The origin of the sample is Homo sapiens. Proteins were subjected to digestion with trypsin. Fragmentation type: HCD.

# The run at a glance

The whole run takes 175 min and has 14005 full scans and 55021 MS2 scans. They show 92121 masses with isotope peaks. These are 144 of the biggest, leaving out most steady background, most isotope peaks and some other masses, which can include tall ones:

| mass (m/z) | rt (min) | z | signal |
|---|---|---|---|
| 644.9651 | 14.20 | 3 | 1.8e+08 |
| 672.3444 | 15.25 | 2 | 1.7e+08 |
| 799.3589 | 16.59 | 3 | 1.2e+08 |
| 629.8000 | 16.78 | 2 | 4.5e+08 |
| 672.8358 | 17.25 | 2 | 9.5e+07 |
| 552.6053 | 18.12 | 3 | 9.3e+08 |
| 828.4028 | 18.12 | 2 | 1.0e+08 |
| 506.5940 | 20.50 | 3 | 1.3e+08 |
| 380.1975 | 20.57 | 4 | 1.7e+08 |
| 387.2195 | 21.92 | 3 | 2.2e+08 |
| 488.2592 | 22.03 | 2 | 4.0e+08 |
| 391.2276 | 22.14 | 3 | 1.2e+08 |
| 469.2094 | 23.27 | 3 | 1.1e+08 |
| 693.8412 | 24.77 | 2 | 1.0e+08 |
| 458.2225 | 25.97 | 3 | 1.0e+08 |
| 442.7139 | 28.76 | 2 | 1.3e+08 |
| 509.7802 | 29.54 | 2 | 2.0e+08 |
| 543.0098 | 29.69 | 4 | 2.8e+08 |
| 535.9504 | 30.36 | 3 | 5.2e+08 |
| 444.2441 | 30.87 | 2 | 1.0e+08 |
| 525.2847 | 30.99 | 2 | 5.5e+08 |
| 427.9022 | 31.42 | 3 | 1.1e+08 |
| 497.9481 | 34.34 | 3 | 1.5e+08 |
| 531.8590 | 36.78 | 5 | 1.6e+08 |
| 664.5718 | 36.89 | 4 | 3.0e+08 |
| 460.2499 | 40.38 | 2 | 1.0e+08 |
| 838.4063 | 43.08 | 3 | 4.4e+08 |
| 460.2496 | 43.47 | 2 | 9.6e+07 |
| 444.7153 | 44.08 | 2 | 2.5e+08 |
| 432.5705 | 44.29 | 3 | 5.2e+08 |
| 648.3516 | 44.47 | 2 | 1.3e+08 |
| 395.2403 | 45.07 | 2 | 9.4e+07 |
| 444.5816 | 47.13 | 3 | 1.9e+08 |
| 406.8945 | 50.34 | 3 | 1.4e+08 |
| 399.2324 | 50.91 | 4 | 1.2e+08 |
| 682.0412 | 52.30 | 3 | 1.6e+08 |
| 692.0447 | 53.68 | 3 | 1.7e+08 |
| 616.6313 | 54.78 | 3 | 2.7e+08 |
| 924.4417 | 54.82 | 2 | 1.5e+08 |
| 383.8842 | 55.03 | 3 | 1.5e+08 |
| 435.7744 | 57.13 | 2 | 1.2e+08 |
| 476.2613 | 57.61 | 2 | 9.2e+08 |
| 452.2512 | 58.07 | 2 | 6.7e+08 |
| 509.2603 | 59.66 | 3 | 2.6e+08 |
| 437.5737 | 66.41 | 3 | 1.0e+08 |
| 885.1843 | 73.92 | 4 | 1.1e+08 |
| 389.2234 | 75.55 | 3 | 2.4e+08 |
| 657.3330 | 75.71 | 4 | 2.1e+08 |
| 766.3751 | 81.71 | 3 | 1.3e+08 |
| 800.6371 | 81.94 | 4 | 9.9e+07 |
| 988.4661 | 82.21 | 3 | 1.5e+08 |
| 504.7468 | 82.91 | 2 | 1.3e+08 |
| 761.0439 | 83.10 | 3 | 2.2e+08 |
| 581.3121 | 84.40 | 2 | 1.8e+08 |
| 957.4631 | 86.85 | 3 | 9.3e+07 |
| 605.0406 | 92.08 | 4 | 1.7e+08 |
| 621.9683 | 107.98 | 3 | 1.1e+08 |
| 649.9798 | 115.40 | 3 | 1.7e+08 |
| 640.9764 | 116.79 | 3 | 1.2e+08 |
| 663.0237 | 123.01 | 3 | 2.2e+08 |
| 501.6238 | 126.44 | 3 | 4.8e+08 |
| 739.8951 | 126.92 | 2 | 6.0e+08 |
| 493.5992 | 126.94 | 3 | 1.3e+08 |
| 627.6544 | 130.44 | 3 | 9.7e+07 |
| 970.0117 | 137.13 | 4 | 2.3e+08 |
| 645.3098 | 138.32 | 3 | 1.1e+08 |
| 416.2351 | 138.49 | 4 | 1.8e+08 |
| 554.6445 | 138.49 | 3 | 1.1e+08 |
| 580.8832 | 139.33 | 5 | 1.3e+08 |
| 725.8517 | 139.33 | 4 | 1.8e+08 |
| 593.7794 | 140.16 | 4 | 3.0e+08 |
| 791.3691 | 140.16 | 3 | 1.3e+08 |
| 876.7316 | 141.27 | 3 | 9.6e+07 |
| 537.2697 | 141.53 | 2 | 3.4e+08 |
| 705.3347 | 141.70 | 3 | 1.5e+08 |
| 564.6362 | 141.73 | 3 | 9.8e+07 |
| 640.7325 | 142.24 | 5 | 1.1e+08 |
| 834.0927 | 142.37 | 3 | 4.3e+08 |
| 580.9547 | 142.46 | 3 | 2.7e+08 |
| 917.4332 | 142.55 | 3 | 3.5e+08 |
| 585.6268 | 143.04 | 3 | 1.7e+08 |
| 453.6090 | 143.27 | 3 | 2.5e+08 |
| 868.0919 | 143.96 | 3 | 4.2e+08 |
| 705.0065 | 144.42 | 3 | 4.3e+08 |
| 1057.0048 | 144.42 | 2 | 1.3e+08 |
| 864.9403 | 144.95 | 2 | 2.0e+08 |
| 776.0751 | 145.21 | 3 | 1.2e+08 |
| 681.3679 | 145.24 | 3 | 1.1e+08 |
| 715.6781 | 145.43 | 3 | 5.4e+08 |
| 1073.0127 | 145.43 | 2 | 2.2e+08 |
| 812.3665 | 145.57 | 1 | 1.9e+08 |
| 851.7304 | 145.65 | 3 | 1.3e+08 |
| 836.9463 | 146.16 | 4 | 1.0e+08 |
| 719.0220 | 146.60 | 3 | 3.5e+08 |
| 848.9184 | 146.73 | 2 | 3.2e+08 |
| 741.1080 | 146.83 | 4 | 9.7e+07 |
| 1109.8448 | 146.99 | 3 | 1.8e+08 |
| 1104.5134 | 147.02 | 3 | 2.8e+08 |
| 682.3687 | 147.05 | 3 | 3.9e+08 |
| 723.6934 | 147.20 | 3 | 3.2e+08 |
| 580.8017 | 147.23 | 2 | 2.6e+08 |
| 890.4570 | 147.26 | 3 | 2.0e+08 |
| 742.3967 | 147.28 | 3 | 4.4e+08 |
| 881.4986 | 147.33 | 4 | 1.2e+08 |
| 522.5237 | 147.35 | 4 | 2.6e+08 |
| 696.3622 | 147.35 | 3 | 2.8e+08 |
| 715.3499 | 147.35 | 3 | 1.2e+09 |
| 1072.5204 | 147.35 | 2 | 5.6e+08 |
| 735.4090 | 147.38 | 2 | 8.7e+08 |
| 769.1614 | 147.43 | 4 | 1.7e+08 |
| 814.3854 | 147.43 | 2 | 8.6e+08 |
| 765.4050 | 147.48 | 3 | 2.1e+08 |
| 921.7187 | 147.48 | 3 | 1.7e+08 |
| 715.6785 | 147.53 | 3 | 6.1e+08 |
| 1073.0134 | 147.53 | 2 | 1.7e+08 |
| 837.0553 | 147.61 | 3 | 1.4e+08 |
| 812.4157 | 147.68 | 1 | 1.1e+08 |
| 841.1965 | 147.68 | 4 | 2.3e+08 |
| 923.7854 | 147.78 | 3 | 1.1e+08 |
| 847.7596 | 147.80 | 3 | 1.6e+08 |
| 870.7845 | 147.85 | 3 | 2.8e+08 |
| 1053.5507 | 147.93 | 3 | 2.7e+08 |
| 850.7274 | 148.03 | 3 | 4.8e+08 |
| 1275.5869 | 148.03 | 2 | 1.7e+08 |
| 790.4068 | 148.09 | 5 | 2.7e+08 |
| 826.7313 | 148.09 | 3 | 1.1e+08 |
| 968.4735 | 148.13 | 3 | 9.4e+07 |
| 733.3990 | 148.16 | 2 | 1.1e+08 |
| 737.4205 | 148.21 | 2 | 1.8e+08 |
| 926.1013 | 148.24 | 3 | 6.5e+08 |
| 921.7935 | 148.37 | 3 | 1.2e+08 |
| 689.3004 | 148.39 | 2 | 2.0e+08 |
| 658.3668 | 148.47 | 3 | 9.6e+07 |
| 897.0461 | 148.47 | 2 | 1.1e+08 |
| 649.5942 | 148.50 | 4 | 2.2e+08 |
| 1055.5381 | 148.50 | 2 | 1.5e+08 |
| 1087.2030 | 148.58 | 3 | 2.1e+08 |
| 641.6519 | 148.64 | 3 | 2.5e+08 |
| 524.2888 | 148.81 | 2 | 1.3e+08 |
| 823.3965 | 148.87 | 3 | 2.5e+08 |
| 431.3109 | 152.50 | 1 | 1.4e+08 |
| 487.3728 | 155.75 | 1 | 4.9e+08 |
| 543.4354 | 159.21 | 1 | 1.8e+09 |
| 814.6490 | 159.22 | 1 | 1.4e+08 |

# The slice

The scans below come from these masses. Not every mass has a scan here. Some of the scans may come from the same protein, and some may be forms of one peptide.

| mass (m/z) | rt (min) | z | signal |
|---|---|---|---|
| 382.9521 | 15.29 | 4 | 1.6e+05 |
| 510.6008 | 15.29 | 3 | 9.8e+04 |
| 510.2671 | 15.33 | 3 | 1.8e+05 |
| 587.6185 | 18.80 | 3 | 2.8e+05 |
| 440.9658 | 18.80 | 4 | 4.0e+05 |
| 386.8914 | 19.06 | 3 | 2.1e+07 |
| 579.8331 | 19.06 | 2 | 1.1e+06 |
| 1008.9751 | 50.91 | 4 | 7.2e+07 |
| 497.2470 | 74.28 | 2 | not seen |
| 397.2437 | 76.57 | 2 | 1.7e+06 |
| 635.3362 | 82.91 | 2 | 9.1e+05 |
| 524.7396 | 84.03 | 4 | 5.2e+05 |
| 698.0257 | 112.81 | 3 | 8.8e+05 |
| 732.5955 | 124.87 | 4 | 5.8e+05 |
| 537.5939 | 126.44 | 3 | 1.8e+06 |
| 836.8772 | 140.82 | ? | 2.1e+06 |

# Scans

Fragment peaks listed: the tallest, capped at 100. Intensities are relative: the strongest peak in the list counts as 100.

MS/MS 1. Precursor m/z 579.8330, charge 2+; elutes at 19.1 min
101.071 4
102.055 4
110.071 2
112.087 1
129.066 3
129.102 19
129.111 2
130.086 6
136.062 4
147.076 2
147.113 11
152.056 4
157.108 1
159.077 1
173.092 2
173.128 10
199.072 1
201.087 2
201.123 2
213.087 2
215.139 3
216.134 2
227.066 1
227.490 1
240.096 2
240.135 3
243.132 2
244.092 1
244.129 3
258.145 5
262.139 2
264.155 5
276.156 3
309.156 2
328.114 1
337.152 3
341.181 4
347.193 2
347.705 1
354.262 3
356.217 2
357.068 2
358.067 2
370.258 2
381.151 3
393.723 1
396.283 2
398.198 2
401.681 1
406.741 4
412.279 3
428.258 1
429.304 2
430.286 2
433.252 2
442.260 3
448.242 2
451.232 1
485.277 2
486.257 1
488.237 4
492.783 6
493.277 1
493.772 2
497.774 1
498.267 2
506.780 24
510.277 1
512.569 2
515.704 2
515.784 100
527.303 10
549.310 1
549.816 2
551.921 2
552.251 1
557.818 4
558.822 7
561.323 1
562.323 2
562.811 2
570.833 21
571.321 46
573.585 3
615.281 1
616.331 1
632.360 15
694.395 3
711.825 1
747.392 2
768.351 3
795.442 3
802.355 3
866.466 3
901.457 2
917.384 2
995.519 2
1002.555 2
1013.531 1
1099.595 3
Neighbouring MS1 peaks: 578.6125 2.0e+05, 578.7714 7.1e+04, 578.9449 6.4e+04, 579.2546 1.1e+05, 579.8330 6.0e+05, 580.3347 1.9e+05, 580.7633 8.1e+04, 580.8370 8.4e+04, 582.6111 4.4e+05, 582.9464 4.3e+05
Peak assignments:
m/z 102.055: immonium E
m/z 112.087: immonium R-NH3
m/z 129.102: y1-H2O
m/z 129.111: a1
m/z 130.086: y1-NH3
m/z 147.113: y1
m/z 173.092: internal-TA
m/z 201.087: internal-AE
m/z 215.139: internal-LT
m/z 258.145: y2-H2O
m/z 276.156: y2
m/z 347.193: y3
m/z 347.705: b6-NH3 2+
m/z 356.217: b6 2+
m/z 406.741: b7 2+
m/z 412.279: b3
m/z 433.252: b8-H2O 2+
m/z 442.260: b8 2+
m/z 448.242: y4
m/z 492.783: y9-H2O 2+
m/z 497.774: b9-H2O 2+
m/z 498.267: b9-NH3 2+
m/z 506.780: b9 2+
m/z 510.277: b4-NH3
m/z 527.303: b4
m/z 561.323: y5
m/z 570.833: precursor-H2O 2+
m/z 571.321: precursor-NH3 2+
m/z 632.360: y6
m/z 694.395: b6-NH3
m/z 747.392: y7
m/z 795.442: b7-NH3
m/z 995.519: b9-NH3
m/z 1002.555: y9
Candidates, best first:
1. RVRDALTAEK (99%)

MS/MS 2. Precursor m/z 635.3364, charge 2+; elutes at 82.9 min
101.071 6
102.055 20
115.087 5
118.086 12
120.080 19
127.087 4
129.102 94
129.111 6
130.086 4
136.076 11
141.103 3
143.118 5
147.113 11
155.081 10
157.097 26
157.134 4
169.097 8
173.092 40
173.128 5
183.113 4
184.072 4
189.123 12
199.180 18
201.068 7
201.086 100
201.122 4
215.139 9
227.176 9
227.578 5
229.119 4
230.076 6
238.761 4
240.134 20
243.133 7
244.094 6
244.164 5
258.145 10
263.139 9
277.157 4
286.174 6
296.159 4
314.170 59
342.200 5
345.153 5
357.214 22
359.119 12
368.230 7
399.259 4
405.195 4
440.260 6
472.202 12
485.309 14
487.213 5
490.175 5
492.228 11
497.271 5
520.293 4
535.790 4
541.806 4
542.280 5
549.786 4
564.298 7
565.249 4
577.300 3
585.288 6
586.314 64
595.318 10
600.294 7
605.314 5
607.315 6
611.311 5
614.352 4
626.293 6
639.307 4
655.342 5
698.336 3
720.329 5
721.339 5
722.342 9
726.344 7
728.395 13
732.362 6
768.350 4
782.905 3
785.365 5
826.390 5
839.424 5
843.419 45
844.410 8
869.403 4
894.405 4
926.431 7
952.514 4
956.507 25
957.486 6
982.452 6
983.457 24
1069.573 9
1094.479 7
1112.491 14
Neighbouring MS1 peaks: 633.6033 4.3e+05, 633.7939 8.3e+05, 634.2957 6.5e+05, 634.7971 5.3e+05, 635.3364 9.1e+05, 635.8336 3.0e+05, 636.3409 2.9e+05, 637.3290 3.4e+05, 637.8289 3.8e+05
Peak assignments:
m/z 102.055: immonium E
m/z 118.086: y1
m/z 173.092: a2
m/z 189.123: y2
m/z 201.086: b2
m/z 240.134: internal-PAA
m/z 286.174: a3
m/z 296.159: b3-H2O
m/z 314.170: b3
m/z 342.200: internal-LLD
m/z 357.214: y4
m/z 359.119: internal-DNE
m/z 368.230: internal-KPAA
m/z 472.202: internal-LDNE
m/z 485.309: y5
m/z 487.213: internal-DNEK
m/z 542.280: b5
m/z 614.352: y6
m/z 639.307: b6-NH3
m/z 728.395: y7
m/z 768.350: b7-NH3
m/z 785.365: b7
m/z 826.390: y8-NH3
m/z 843.419: y8
m/z 956.507: y9
m/z 1069.573: y10
Candidates, best first:
1. AELLDNEKPAAV (99%)

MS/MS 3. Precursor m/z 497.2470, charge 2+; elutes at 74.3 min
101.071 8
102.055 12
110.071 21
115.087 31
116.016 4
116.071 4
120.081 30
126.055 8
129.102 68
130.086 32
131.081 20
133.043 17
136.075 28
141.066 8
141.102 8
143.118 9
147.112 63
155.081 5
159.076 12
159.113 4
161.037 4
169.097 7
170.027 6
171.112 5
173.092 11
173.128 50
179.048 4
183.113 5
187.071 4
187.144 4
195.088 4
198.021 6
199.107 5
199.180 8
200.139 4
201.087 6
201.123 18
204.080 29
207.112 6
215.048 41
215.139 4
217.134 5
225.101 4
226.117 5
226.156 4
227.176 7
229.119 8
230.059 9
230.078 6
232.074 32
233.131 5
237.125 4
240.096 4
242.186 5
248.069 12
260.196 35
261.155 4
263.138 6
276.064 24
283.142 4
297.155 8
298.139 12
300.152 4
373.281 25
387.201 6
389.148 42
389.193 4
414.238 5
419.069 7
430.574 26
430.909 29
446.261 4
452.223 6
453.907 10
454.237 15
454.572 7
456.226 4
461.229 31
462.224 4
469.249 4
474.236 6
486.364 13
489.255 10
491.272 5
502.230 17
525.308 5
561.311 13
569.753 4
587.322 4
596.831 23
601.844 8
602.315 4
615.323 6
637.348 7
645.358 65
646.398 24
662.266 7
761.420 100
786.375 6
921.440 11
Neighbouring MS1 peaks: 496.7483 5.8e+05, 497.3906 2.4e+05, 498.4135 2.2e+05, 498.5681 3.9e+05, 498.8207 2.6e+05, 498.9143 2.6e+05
Peak assignments: nothing assigned
Candidates, best first: no reliable match

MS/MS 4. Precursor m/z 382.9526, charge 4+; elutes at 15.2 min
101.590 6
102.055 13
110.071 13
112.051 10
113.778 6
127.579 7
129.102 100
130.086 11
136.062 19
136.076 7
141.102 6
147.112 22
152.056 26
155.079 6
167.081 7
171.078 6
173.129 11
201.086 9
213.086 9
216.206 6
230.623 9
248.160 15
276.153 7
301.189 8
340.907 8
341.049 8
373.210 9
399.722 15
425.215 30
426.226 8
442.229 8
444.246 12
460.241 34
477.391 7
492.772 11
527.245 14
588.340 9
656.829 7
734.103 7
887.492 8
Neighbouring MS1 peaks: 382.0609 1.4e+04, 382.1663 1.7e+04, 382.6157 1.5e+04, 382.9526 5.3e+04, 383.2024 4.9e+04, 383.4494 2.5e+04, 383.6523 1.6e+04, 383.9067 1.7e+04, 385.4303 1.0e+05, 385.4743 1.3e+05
Peak assignments:
m/z 102.055: a1
m/z 129.102: y1-H2O
m/z 130.086: y1-NH3
m/z 147.112: y1
m/z 230.623: y4 2+
m/z 276.153: y2
m/z 373.210: y3
m/z 399.722: y7-H2O 2+
m/z 442.229: y4-H2O
m/z 444.246: y8 2+
m/z 460.241: y4
m/z 492.772: y9 2+
m/z 527.245: b5-H2O
m/z 588.340: y5
m/z 887.492: y8
Candidates, best first:
1. EEAKSPAEVKSPEK (99%)

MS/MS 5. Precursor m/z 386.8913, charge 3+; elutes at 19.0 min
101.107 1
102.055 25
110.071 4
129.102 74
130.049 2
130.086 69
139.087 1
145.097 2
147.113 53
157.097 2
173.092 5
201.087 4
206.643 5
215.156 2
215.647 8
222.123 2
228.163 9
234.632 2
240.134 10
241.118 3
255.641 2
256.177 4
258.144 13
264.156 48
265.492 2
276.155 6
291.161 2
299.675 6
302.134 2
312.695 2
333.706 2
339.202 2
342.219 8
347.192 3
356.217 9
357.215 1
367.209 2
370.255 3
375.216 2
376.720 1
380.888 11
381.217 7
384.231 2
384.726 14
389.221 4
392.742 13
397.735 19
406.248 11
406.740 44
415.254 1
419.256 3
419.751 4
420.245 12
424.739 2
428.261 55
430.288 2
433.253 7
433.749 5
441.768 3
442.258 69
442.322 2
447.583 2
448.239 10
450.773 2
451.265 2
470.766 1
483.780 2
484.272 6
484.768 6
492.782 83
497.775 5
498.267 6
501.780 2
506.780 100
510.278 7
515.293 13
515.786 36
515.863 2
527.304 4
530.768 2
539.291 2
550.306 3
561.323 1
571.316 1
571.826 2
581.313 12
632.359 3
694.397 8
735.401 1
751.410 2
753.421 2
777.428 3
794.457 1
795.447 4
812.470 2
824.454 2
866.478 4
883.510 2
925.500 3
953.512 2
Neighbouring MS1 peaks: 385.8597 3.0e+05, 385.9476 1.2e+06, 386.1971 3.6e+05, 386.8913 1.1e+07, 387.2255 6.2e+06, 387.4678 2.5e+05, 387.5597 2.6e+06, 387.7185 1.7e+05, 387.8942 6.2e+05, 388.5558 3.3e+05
The same neutral mass as scan 1, at another charge and at about the same time. Recurring here: that scan's b8 2+, b9 2+, y1, y2, y3, y4, y5 and y6.
Peak assignments:
m/z 101.107: immonium K
m/z 102.055: immonium E
m/z 129.102: y1-H2O
m/z 130.086: y1-NH3
m/z 145.097: internal-TA-CO
m/z 147.113: y1
m/z 173.092: internal-TA
m/z 201.087: internal-AE
m/z 206.643: b3 2+
m/z 255.641: b4-NH3 2+
m/z 256.177: b2
m/z 258.144: y2-H2O
m/z 264.156: b4 2+
m/z 276.155: y2
m/z 291.161: b5-NH3 2+
m/z 299.675: b5 2+
m/z 302.134: internal-TAE
m/z 347.192: y3
m/z 356.217: b6 2+
m/z 357.215: internal-ALTA
m/z 380.888: precursor-H2O 3+
m/z 381.217: precursor-NH3 3+
m/z 397.735: b7-H2O 2+
m/z 406.740: b7 2+
m/z 433.253: b8-H2O 2+
m/z 433.749: b8-NH3 2+
m/z 442.258: b8 2+
m/z 448.239: y4
m/z 492.782: y9-H2O 2+
m/z 497.775: b9-H2O 2+
m/z 498.267: b9-NH3 2+
m/z 501.780: y9 2+
m/z 506.780: b9 2+
m/z 510.278: b4-NH3
m/z 527.304: b4
m/z 561.323: y5
m/z 581.313: b5-NH3
m/z 632.359: y6
m/z 694.397: b6-NH3
m/z 794.457: b7-H2O
m/z 795.447: b7-NH3
m/z 812.470: b7
m/z 866.478: b8-NH3
m/z 883.510: b8
Candidates, best first:
1. RVRDALTAEK (99%)

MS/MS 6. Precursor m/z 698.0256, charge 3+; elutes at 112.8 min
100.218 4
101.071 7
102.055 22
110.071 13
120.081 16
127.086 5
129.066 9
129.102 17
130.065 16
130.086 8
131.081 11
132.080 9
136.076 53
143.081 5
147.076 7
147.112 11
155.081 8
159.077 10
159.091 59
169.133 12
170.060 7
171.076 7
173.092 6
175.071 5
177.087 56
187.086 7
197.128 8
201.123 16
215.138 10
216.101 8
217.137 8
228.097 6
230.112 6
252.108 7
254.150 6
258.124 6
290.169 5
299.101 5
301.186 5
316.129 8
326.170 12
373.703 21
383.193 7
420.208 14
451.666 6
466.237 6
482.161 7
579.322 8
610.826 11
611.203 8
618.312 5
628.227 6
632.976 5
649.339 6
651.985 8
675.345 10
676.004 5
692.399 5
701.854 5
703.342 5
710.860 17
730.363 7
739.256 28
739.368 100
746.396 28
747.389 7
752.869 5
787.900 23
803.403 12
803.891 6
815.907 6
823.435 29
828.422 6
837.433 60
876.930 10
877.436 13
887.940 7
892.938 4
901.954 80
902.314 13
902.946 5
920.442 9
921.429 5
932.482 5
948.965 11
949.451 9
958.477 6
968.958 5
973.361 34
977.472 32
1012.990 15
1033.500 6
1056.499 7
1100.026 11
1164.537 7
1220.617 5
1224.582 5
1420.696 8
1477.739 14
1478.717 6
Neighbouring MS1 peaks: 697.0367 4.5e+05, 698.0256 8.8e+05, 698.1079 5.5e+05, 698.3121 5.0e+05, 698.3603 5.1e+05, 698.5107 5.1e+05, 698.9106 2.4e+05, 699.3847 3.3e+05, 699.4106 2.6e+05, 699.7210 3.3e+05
Peak assignments:
m/z 101.071: immonium Q
m/z 102.055: immonium E
m/z 110.071: immonium H
m/z 155.081: b2-H2O
m/z 159.077: y2-H2O
m/z 173.092: b2
m/z 177.087: y2
m/z 230.112: b3
m/z 254.150: internal-GPV
m/z 290.169: y3
m/z 326.170: internal-PVE
m/z 383.193: internal-GPVE
m/z 466.237: b5
m/z 579.322: b6
m/z 610.826: b11 2+
m/z 675.345: b12 2+
m/z 692.399: b7
m/z 701.854: b13-H2O 2+
m/z 710.860: b13 2+
m/z 730.363: b14-H2O 2+
m/z 739.368: b14 2+
m/z 787.900: b15 2+
m/z 828.422: b16-H2O 2+
m/z 837.433: b16 2+
m/z 892.938: b17-H2O 2+
m/z 901.954: b17 2+
m/z 1220.617: b11
m/z 1420.696: b13
m/z 1477.739: b14
Candidates, best first:
1. TAGVHIIREQDEAGPVEISA (99%)

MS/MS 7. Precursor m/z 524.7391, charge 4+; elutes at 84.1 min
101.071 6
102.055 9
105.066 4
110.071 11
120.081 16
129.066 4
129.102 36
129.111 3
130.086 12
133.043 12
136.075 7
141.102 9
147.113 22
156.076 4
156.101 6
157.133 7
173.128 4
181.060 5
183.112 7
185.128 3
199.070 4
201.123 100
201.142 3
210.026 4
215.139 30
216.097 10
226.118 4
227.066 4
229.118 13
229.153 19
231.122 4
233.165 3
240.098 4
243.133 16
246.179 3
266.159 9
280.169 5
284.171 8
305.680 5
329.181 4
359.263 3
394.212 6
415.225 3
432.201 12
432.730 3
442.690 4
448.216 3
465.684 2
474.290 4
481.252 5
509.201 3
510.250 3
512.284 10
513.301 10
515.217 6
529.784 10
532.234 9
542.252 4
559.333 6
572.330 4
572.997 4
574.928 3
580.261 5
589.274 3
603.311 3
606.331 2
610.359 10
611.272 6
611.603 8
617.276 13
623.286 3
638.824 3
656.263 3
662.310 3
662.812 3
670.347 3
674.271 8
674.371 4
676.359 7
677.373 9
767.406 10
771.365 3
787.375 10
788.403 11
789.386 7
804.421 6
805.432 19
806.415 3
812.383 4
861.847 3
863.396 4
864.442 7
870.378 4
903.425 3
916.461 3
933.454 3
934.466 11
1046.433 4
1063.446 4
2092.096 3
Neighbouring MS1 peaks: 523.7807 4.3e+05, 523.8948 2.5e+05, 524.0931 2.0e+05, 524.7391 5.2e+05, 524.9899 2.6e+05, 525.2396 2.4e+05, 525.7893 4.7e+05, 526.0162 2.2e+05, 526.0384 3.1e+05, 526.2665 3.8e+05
Peak assignments:
m/z 102.055: immonium E
m/z 110.071: immonium H
m/z 120.081: immonium F
m/z 129.102: y1-H2O
m/z 130.086: y1-NH3
m/z 133.043: immonium C(cam)
m/z 147.113: y1
m/z 201.123: a2
m/z 229.118: b2
m/z 266.159: y2-H2O
m/z 280.169: y4 2+
m/z 284.171: y2
m/z 448.216: internal-GDKF
m/z 532.234: y8 2+
m/z 559.333: y4
m/z 580.261: y14 3+
m/z 623.286: y15 3+
m/z 662.310: y10 2+
m/z 662.812: y10 2+ 13C
m/z 789.386: y6
m/z 812.383: y13 2+
m/z 903.425: y7
m/z 1046.433: y8-NH3
Candidates, best first:
1. DIEDGDKFIC[+57.0215]NDDFKHK (99%)

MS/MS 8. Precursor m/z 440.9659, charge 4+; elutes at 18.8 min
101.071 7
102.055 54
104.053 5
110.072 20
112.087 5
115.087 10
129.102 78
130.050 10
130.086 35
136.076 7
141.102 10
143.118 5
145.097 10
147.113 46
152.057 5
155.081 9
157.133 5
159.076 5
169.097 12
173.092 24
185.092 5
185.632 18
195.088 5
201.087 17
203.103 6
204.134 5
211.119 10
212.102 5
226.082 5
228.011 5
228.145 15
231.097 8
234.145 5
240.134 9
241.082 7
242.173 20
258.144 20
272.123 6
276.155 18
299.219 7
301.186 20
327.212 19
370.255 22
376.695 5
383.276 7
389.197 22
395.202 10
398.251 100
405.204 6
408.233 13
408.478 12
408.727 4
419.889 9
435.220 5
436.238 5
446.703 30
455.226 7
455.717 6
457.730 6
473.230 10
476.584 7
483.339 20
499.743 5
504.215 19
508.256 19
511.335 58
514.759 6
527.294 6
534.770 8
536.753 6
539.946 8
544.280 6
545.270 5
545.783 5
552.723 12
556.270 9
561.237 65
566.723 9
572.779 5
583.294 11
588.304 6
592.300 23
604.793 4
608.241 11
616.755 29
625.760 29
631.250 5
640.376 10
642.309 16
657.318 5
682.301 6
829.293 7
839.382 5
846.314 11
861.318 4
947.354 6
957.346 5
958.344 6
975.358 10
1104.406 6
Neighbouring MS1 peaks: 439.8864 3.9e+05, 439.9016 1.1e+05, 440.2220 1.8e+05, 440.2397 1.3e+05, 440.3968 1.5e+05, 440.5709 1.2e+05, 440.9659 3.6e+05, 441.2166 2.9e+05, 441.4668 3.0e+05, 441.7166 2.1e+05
Peak assignments:
m/z 102.055: immonium E
m/z 112.087: immonium R-NH3
m/z 129.102: y1-H2O
m/z 130.086: y1-NH3
m/z 147.113: y1
m/z 203.103: y3 2+
m/z 211.119: b2-NH3
m/z 228.145: b2
m/z 258.144: y2-H2O
m/z 276.155: y2
m/z 299.219: a3
m/z 327.212: b3
m/z 370.255: a4
m/z 398.251: b4
m/z 446.703: y7 2+
m/z 483.339: a5
m/z 504.215: y8 2+
m/z 511.335: b5
m/z 552.723: y9-NH3 2+
m/z 561.237: y9 2+
m/z 616.755: y10-H2O 2+
m/z 625.760: y10 2+
m/z 640.376: b6
m/z 682.301: y11 2+
Candidates, best first:
1. ARVALENDDRSEEEK (99%)

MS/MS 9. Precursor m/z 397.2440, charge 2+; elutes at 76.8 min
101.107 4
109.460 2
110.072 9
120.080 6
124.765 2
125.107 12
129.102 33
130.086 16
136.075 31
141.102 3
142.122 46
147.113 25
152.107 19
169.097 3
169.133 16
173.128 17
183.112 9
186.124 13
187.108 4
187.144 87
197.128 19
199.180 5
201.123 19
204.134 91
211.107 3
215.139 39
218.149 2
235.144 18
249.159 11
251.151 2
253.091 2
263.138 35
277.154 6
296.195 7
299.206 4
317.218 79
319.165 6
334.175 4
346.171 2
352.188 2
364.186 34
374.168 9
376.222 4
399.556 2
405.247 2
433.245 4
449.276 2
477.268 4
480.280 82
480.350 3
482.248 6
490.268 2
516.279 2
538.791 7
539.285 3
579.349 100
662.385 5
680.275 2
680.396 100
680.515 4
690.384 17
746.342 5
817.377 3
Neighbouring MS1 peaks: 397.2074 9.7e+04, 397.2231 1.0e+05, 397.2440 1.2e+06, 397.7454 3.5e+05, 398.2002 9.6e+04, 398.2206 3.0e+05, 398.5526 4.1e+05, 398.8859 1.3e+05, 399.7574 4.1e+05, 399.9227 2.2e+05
Peak assignments:
m/z 101.107: immonium K
m/z 129.102: y1-H2O
m/z 130.086: y1-NH3
m/z 136.075: immonium Y
m/z 147.113: y1
m/z 173.128: internal-TV-CO
m/z 183.112: internal-TV-H2O
m/z 186.124: y2-H2O
m/z 187.108: y2-NH3
m/z 187.144: a2
m/z 197.128: b2-H2O
m/z 201.123: internal-TV
m/z 204.134: y2
m/z 215.139: b2
m/z 235.144: internal-VY-CO
m/z 249.159: internal-YL-CO
m/z 263.138: internal-VY
m/z 277.154: internal-YL
m/z 296.195: b3-H2O
m/z 299.206: y3-H2O
m/z 317.218: y3
m/z 334.175: internal-YLG
m/z 364.186: internal-TVY
m/z 376.222: internal-VYL
m/z 433.245: internal-VYLG
m/z 449.276: a4
m/z 477.268: b4
m/z 480.280: y4
m/z 579.349: y5
m/z 662.385: y6-H2O
m/z 680.396: y6
Candidates, best first:
1. LTVYLGK (99%)

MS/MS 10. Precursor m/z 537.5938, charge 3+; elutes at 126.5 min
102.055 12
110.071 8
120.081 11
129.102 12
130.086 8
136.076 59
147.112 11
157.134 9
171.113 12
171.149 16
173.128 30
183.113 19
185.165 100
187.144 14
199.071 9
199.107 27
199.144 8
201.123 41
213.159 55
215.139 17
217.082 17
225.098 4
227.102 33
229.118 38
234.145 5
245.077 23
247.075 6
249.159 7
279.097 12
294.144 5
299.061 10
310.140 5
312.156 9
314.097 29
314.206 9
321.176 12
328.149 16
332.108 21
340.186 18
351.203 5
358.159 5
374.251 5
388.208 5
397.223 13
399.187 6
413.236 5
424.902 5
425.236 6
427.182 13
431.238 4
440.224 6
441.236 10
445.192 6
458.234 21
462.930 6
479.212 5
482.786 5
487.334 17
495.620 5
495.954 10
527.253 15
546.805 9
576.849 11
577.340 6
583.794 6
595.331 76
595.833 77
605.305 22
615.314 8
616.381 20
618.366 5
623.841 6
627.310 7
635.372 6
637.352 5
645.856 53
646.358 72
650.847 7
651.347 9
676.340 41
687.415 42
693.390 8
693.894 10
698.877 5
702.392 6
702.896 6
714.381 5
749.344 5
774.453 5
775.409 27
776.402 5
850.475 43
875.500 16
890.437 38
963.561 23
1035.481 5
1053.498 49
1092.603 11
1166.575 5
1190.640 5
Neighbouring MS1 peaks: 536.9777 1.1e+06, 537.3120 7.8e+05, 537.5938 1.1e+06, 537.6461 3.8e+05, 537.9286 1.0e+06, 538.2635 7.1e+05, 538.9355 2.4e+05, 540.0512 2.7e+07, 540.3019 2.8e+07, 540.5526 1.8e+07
Peak assignments:
m/z 102.055: immonium E
m/z 110.071: immonium H
m/z 120.081: immonium F
m/z 129.102: y1-H2O
m/z 130.086: y1-NH3
m/z 136.076: immonium Y
m/z 147.112: y1
m/z 201.123: a2
m/z 229.118: b2
m/z 234.145: y2
m/z 314.097: internal-DES-H2O
m/z 321.176: y3
m/z 332.108: internal-DES
m/z 358.159: b3
m/z 388.208: y7 2+
m/z 427.182: b4-H2O
m/z 440.224: y4-H2O
m/z 445.192: b4
m/z 458.234: y4
m/z 479.212: internal-SIYD
m/z 527.253: y9 2+
m/z 583.794: y10 2+
m/z 605.305: y5
m/z 627.310: y11 2+
m/z 676.340: y6
m/z 749.344: y13 2+
m/z 775.409: y7
m/z 890.437: y8
m/z 1035.481: y9-H2O
m/z 1053.498: y9
m/z 1166.575: y10
Candidates, best first:
1. LDESIYDVAFHSSK (99%)

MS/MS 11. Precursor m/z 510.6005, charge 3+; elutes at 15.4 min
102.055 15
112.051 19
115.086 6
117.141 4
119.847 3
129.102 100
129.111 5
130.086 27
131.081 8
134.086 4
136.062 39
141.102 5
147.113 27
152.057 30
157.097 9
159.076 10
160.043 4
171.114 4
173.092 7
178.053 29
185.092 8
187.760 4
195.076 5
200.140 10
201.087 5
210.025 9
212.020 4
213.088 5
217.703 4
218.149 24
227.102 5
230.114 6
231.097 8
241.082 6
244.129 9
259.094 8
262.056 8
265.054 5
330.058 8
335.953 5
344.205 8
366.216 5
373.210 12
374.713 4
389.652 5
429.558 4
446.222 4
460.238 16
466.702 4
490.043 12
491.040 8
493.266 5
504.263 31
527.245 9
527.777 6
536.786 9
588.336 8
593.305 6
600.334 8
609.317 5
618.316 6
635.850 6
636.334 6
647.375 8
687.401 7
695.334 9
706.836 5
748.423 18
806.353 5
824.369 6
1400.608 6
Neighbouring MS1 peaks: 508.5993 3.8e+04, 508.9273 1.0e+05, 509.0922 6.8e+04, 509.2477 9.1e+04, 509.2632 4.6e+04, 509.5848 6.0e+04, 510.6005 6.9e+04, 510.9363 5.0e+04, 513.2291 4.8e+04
Peak assignments:
m/z 102.055: a1
m/z 129.102: y1-H2O
m/z 130.086: y1-NH3
m/z 147.113: y1
m/z 231.097: a2
m/z 241.082: b2-H2O
m/z 259.094: b2
m/z 344.205: y6 2+
m/z 373.210: y3
m/z 460.238: y4
m/z 504.263: precursor-H2O 3+
m/z 527.245: b5-H2O
m/z 527.777: y10-NH3 2+
m/z 588.336: y5
m/z 600.334: y11 2+
m/z 618.316: b12-H2O 2+
m/z 635.850: y12 2+
m/z 687.401: y6
m/z 695.334: b7-H2O
m/z 824.369: b8-H2O
Candidates, best first:
1. EEAKSPAEVKSPEK at M+1 (99%)

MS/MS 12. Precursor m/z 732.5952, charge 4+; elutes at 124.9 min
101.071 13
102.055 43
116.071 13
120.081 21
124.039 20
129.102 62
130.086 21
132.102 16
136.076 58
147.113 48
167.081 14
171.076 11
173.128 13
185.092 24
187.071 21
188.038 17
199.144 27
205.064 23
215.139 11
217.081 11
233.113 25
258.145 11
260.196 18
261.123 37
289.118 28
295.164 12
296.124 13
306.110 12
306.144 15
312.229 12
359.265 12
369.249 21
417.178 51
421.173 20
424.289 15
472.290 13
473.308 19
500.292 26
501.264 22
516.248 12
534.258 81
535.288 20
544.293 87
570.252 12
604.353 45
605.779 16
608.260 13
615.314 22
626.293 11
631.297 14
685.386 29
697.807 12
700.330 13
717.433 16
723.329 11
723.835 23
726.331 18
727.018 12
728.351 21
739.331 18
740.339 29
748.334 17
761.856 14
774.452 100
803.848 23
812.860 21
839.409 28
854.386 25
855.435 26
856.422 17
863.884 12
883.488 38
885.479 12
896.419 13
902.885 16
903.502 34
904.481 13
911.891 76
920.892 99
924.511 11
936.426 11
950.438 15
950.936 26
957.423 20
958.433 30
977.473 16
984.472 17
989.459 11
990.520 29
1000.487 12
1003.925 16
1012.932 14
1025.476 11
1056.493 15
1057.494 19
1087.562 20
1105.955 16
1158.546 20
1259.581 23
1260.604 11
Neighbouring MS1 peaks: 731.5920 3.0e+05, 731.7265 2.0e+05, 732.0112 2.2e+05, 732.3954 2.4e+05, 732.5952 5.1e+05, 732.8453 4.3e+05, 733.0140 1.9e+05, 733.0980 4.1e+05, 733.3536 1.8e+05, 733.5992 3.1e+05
Peak assignments:
m/z 102.055: a1
m/z 129.102: y1-H2O
m/z 130.086: y1-NH3
m/z 136.076: immonium Y
m/z 147.113: y1
m/z 167.081: internal-PS-H2O
m/z 185.092: internal-PS
m/z 187.071: internal-EG
m/z 217.081: internal-DT
m/z 258.145: internal-KE
m/z 260.196: y2
m/z 359.265: y3
m/z 473.308: y4
m/z 535.288: y10-H2O 2+
m/z 544.293: y10 2+
m/z 604.353: y5
m/z 631.297: b10-H2O 2+
m/z 697.807: b11 2+
m/z 700.330: y24 4+
m/z 717.433: y6
m/z 728.351: precursor-NH3 4+
m/z 739.331: b12-H2O 2+
m/z 748.334: b12 2+
m/z 774.452: y7
m/z 803.848: b13-H2O 2+
m/z 812.860: b13 2+
m/z 854.386: b14-H2O 2+
m/z 885.479: y8-H2O
m/z 903.502: y8
m/z 911.891: b15-H2O 2+
m/z 920.892: b15 2+
m/z 989.459: y18-H2O 2+
m/z 990.520: y9
m/z 1003.925: b17-H2O 2+
m/z 1012.932: b17 2+
m/z 1087.562: y10
m/z 1105.955: b19 2+
Candidates, best first:
1. EC[+57.0215]KEKEKPSYDTETDPSEGLMNVLK (99%)

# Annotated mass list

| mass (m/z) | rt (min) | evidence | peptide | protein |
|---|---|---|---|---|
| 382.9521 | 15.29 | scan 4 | EEAKSPAEVKSPEK | NEFH |
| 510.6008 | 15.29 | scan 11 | EEAKSPAEVKSPEK at M+1 | NEFH |
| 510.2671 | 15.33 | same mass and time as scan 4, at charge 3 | EEAKSPAEVKSPEK | NEFH |
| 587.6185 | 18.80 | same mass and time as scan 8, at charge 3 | ARVALENDDRSEEEK | ATXN2 |
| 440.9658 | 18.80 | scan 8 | ARVALENDDRSEEEK | ATXN2 |
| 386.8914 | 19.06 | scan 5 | RVRDALTAEK | CACYBP |
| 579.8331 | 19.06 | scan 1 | RVRDALTAEK | CACYBP |
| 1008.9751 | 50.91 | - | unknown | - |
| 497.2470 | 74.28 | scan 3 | unknown | - |
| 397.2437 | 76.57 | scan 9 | LTVYLGK | ARRB1 (or a close relative) |
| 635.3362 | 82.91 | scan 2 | AELLDNEKPAAV | CACYBP |
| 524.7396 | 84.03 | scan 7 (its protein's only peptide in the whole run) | DIEDGDKFIC[+57.0215]NDDFKHK | CUL4B (rests on one peptide) |
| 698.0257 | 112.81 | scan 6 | TAGVHIIREQDEAGPVEISA | HEPACAM |
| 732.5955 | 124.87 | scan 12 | EC[+57.0215]KEKEKPSYDTETDPSEGLMNVLK | CACYBP |
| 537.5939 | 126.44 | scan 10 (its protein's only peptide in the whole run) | LDESIYDVAFHSSK | STRN3 (rests on one peptide) |
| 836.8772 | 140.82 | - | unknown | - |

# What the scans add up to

- Scans 1, 2, 5 and 12: 3 peptides of Calcyclin-binding protein (CACYBP, Q9HB71). These scans cover residues 24-33, 52-63 and 172-196 of its 228 residues.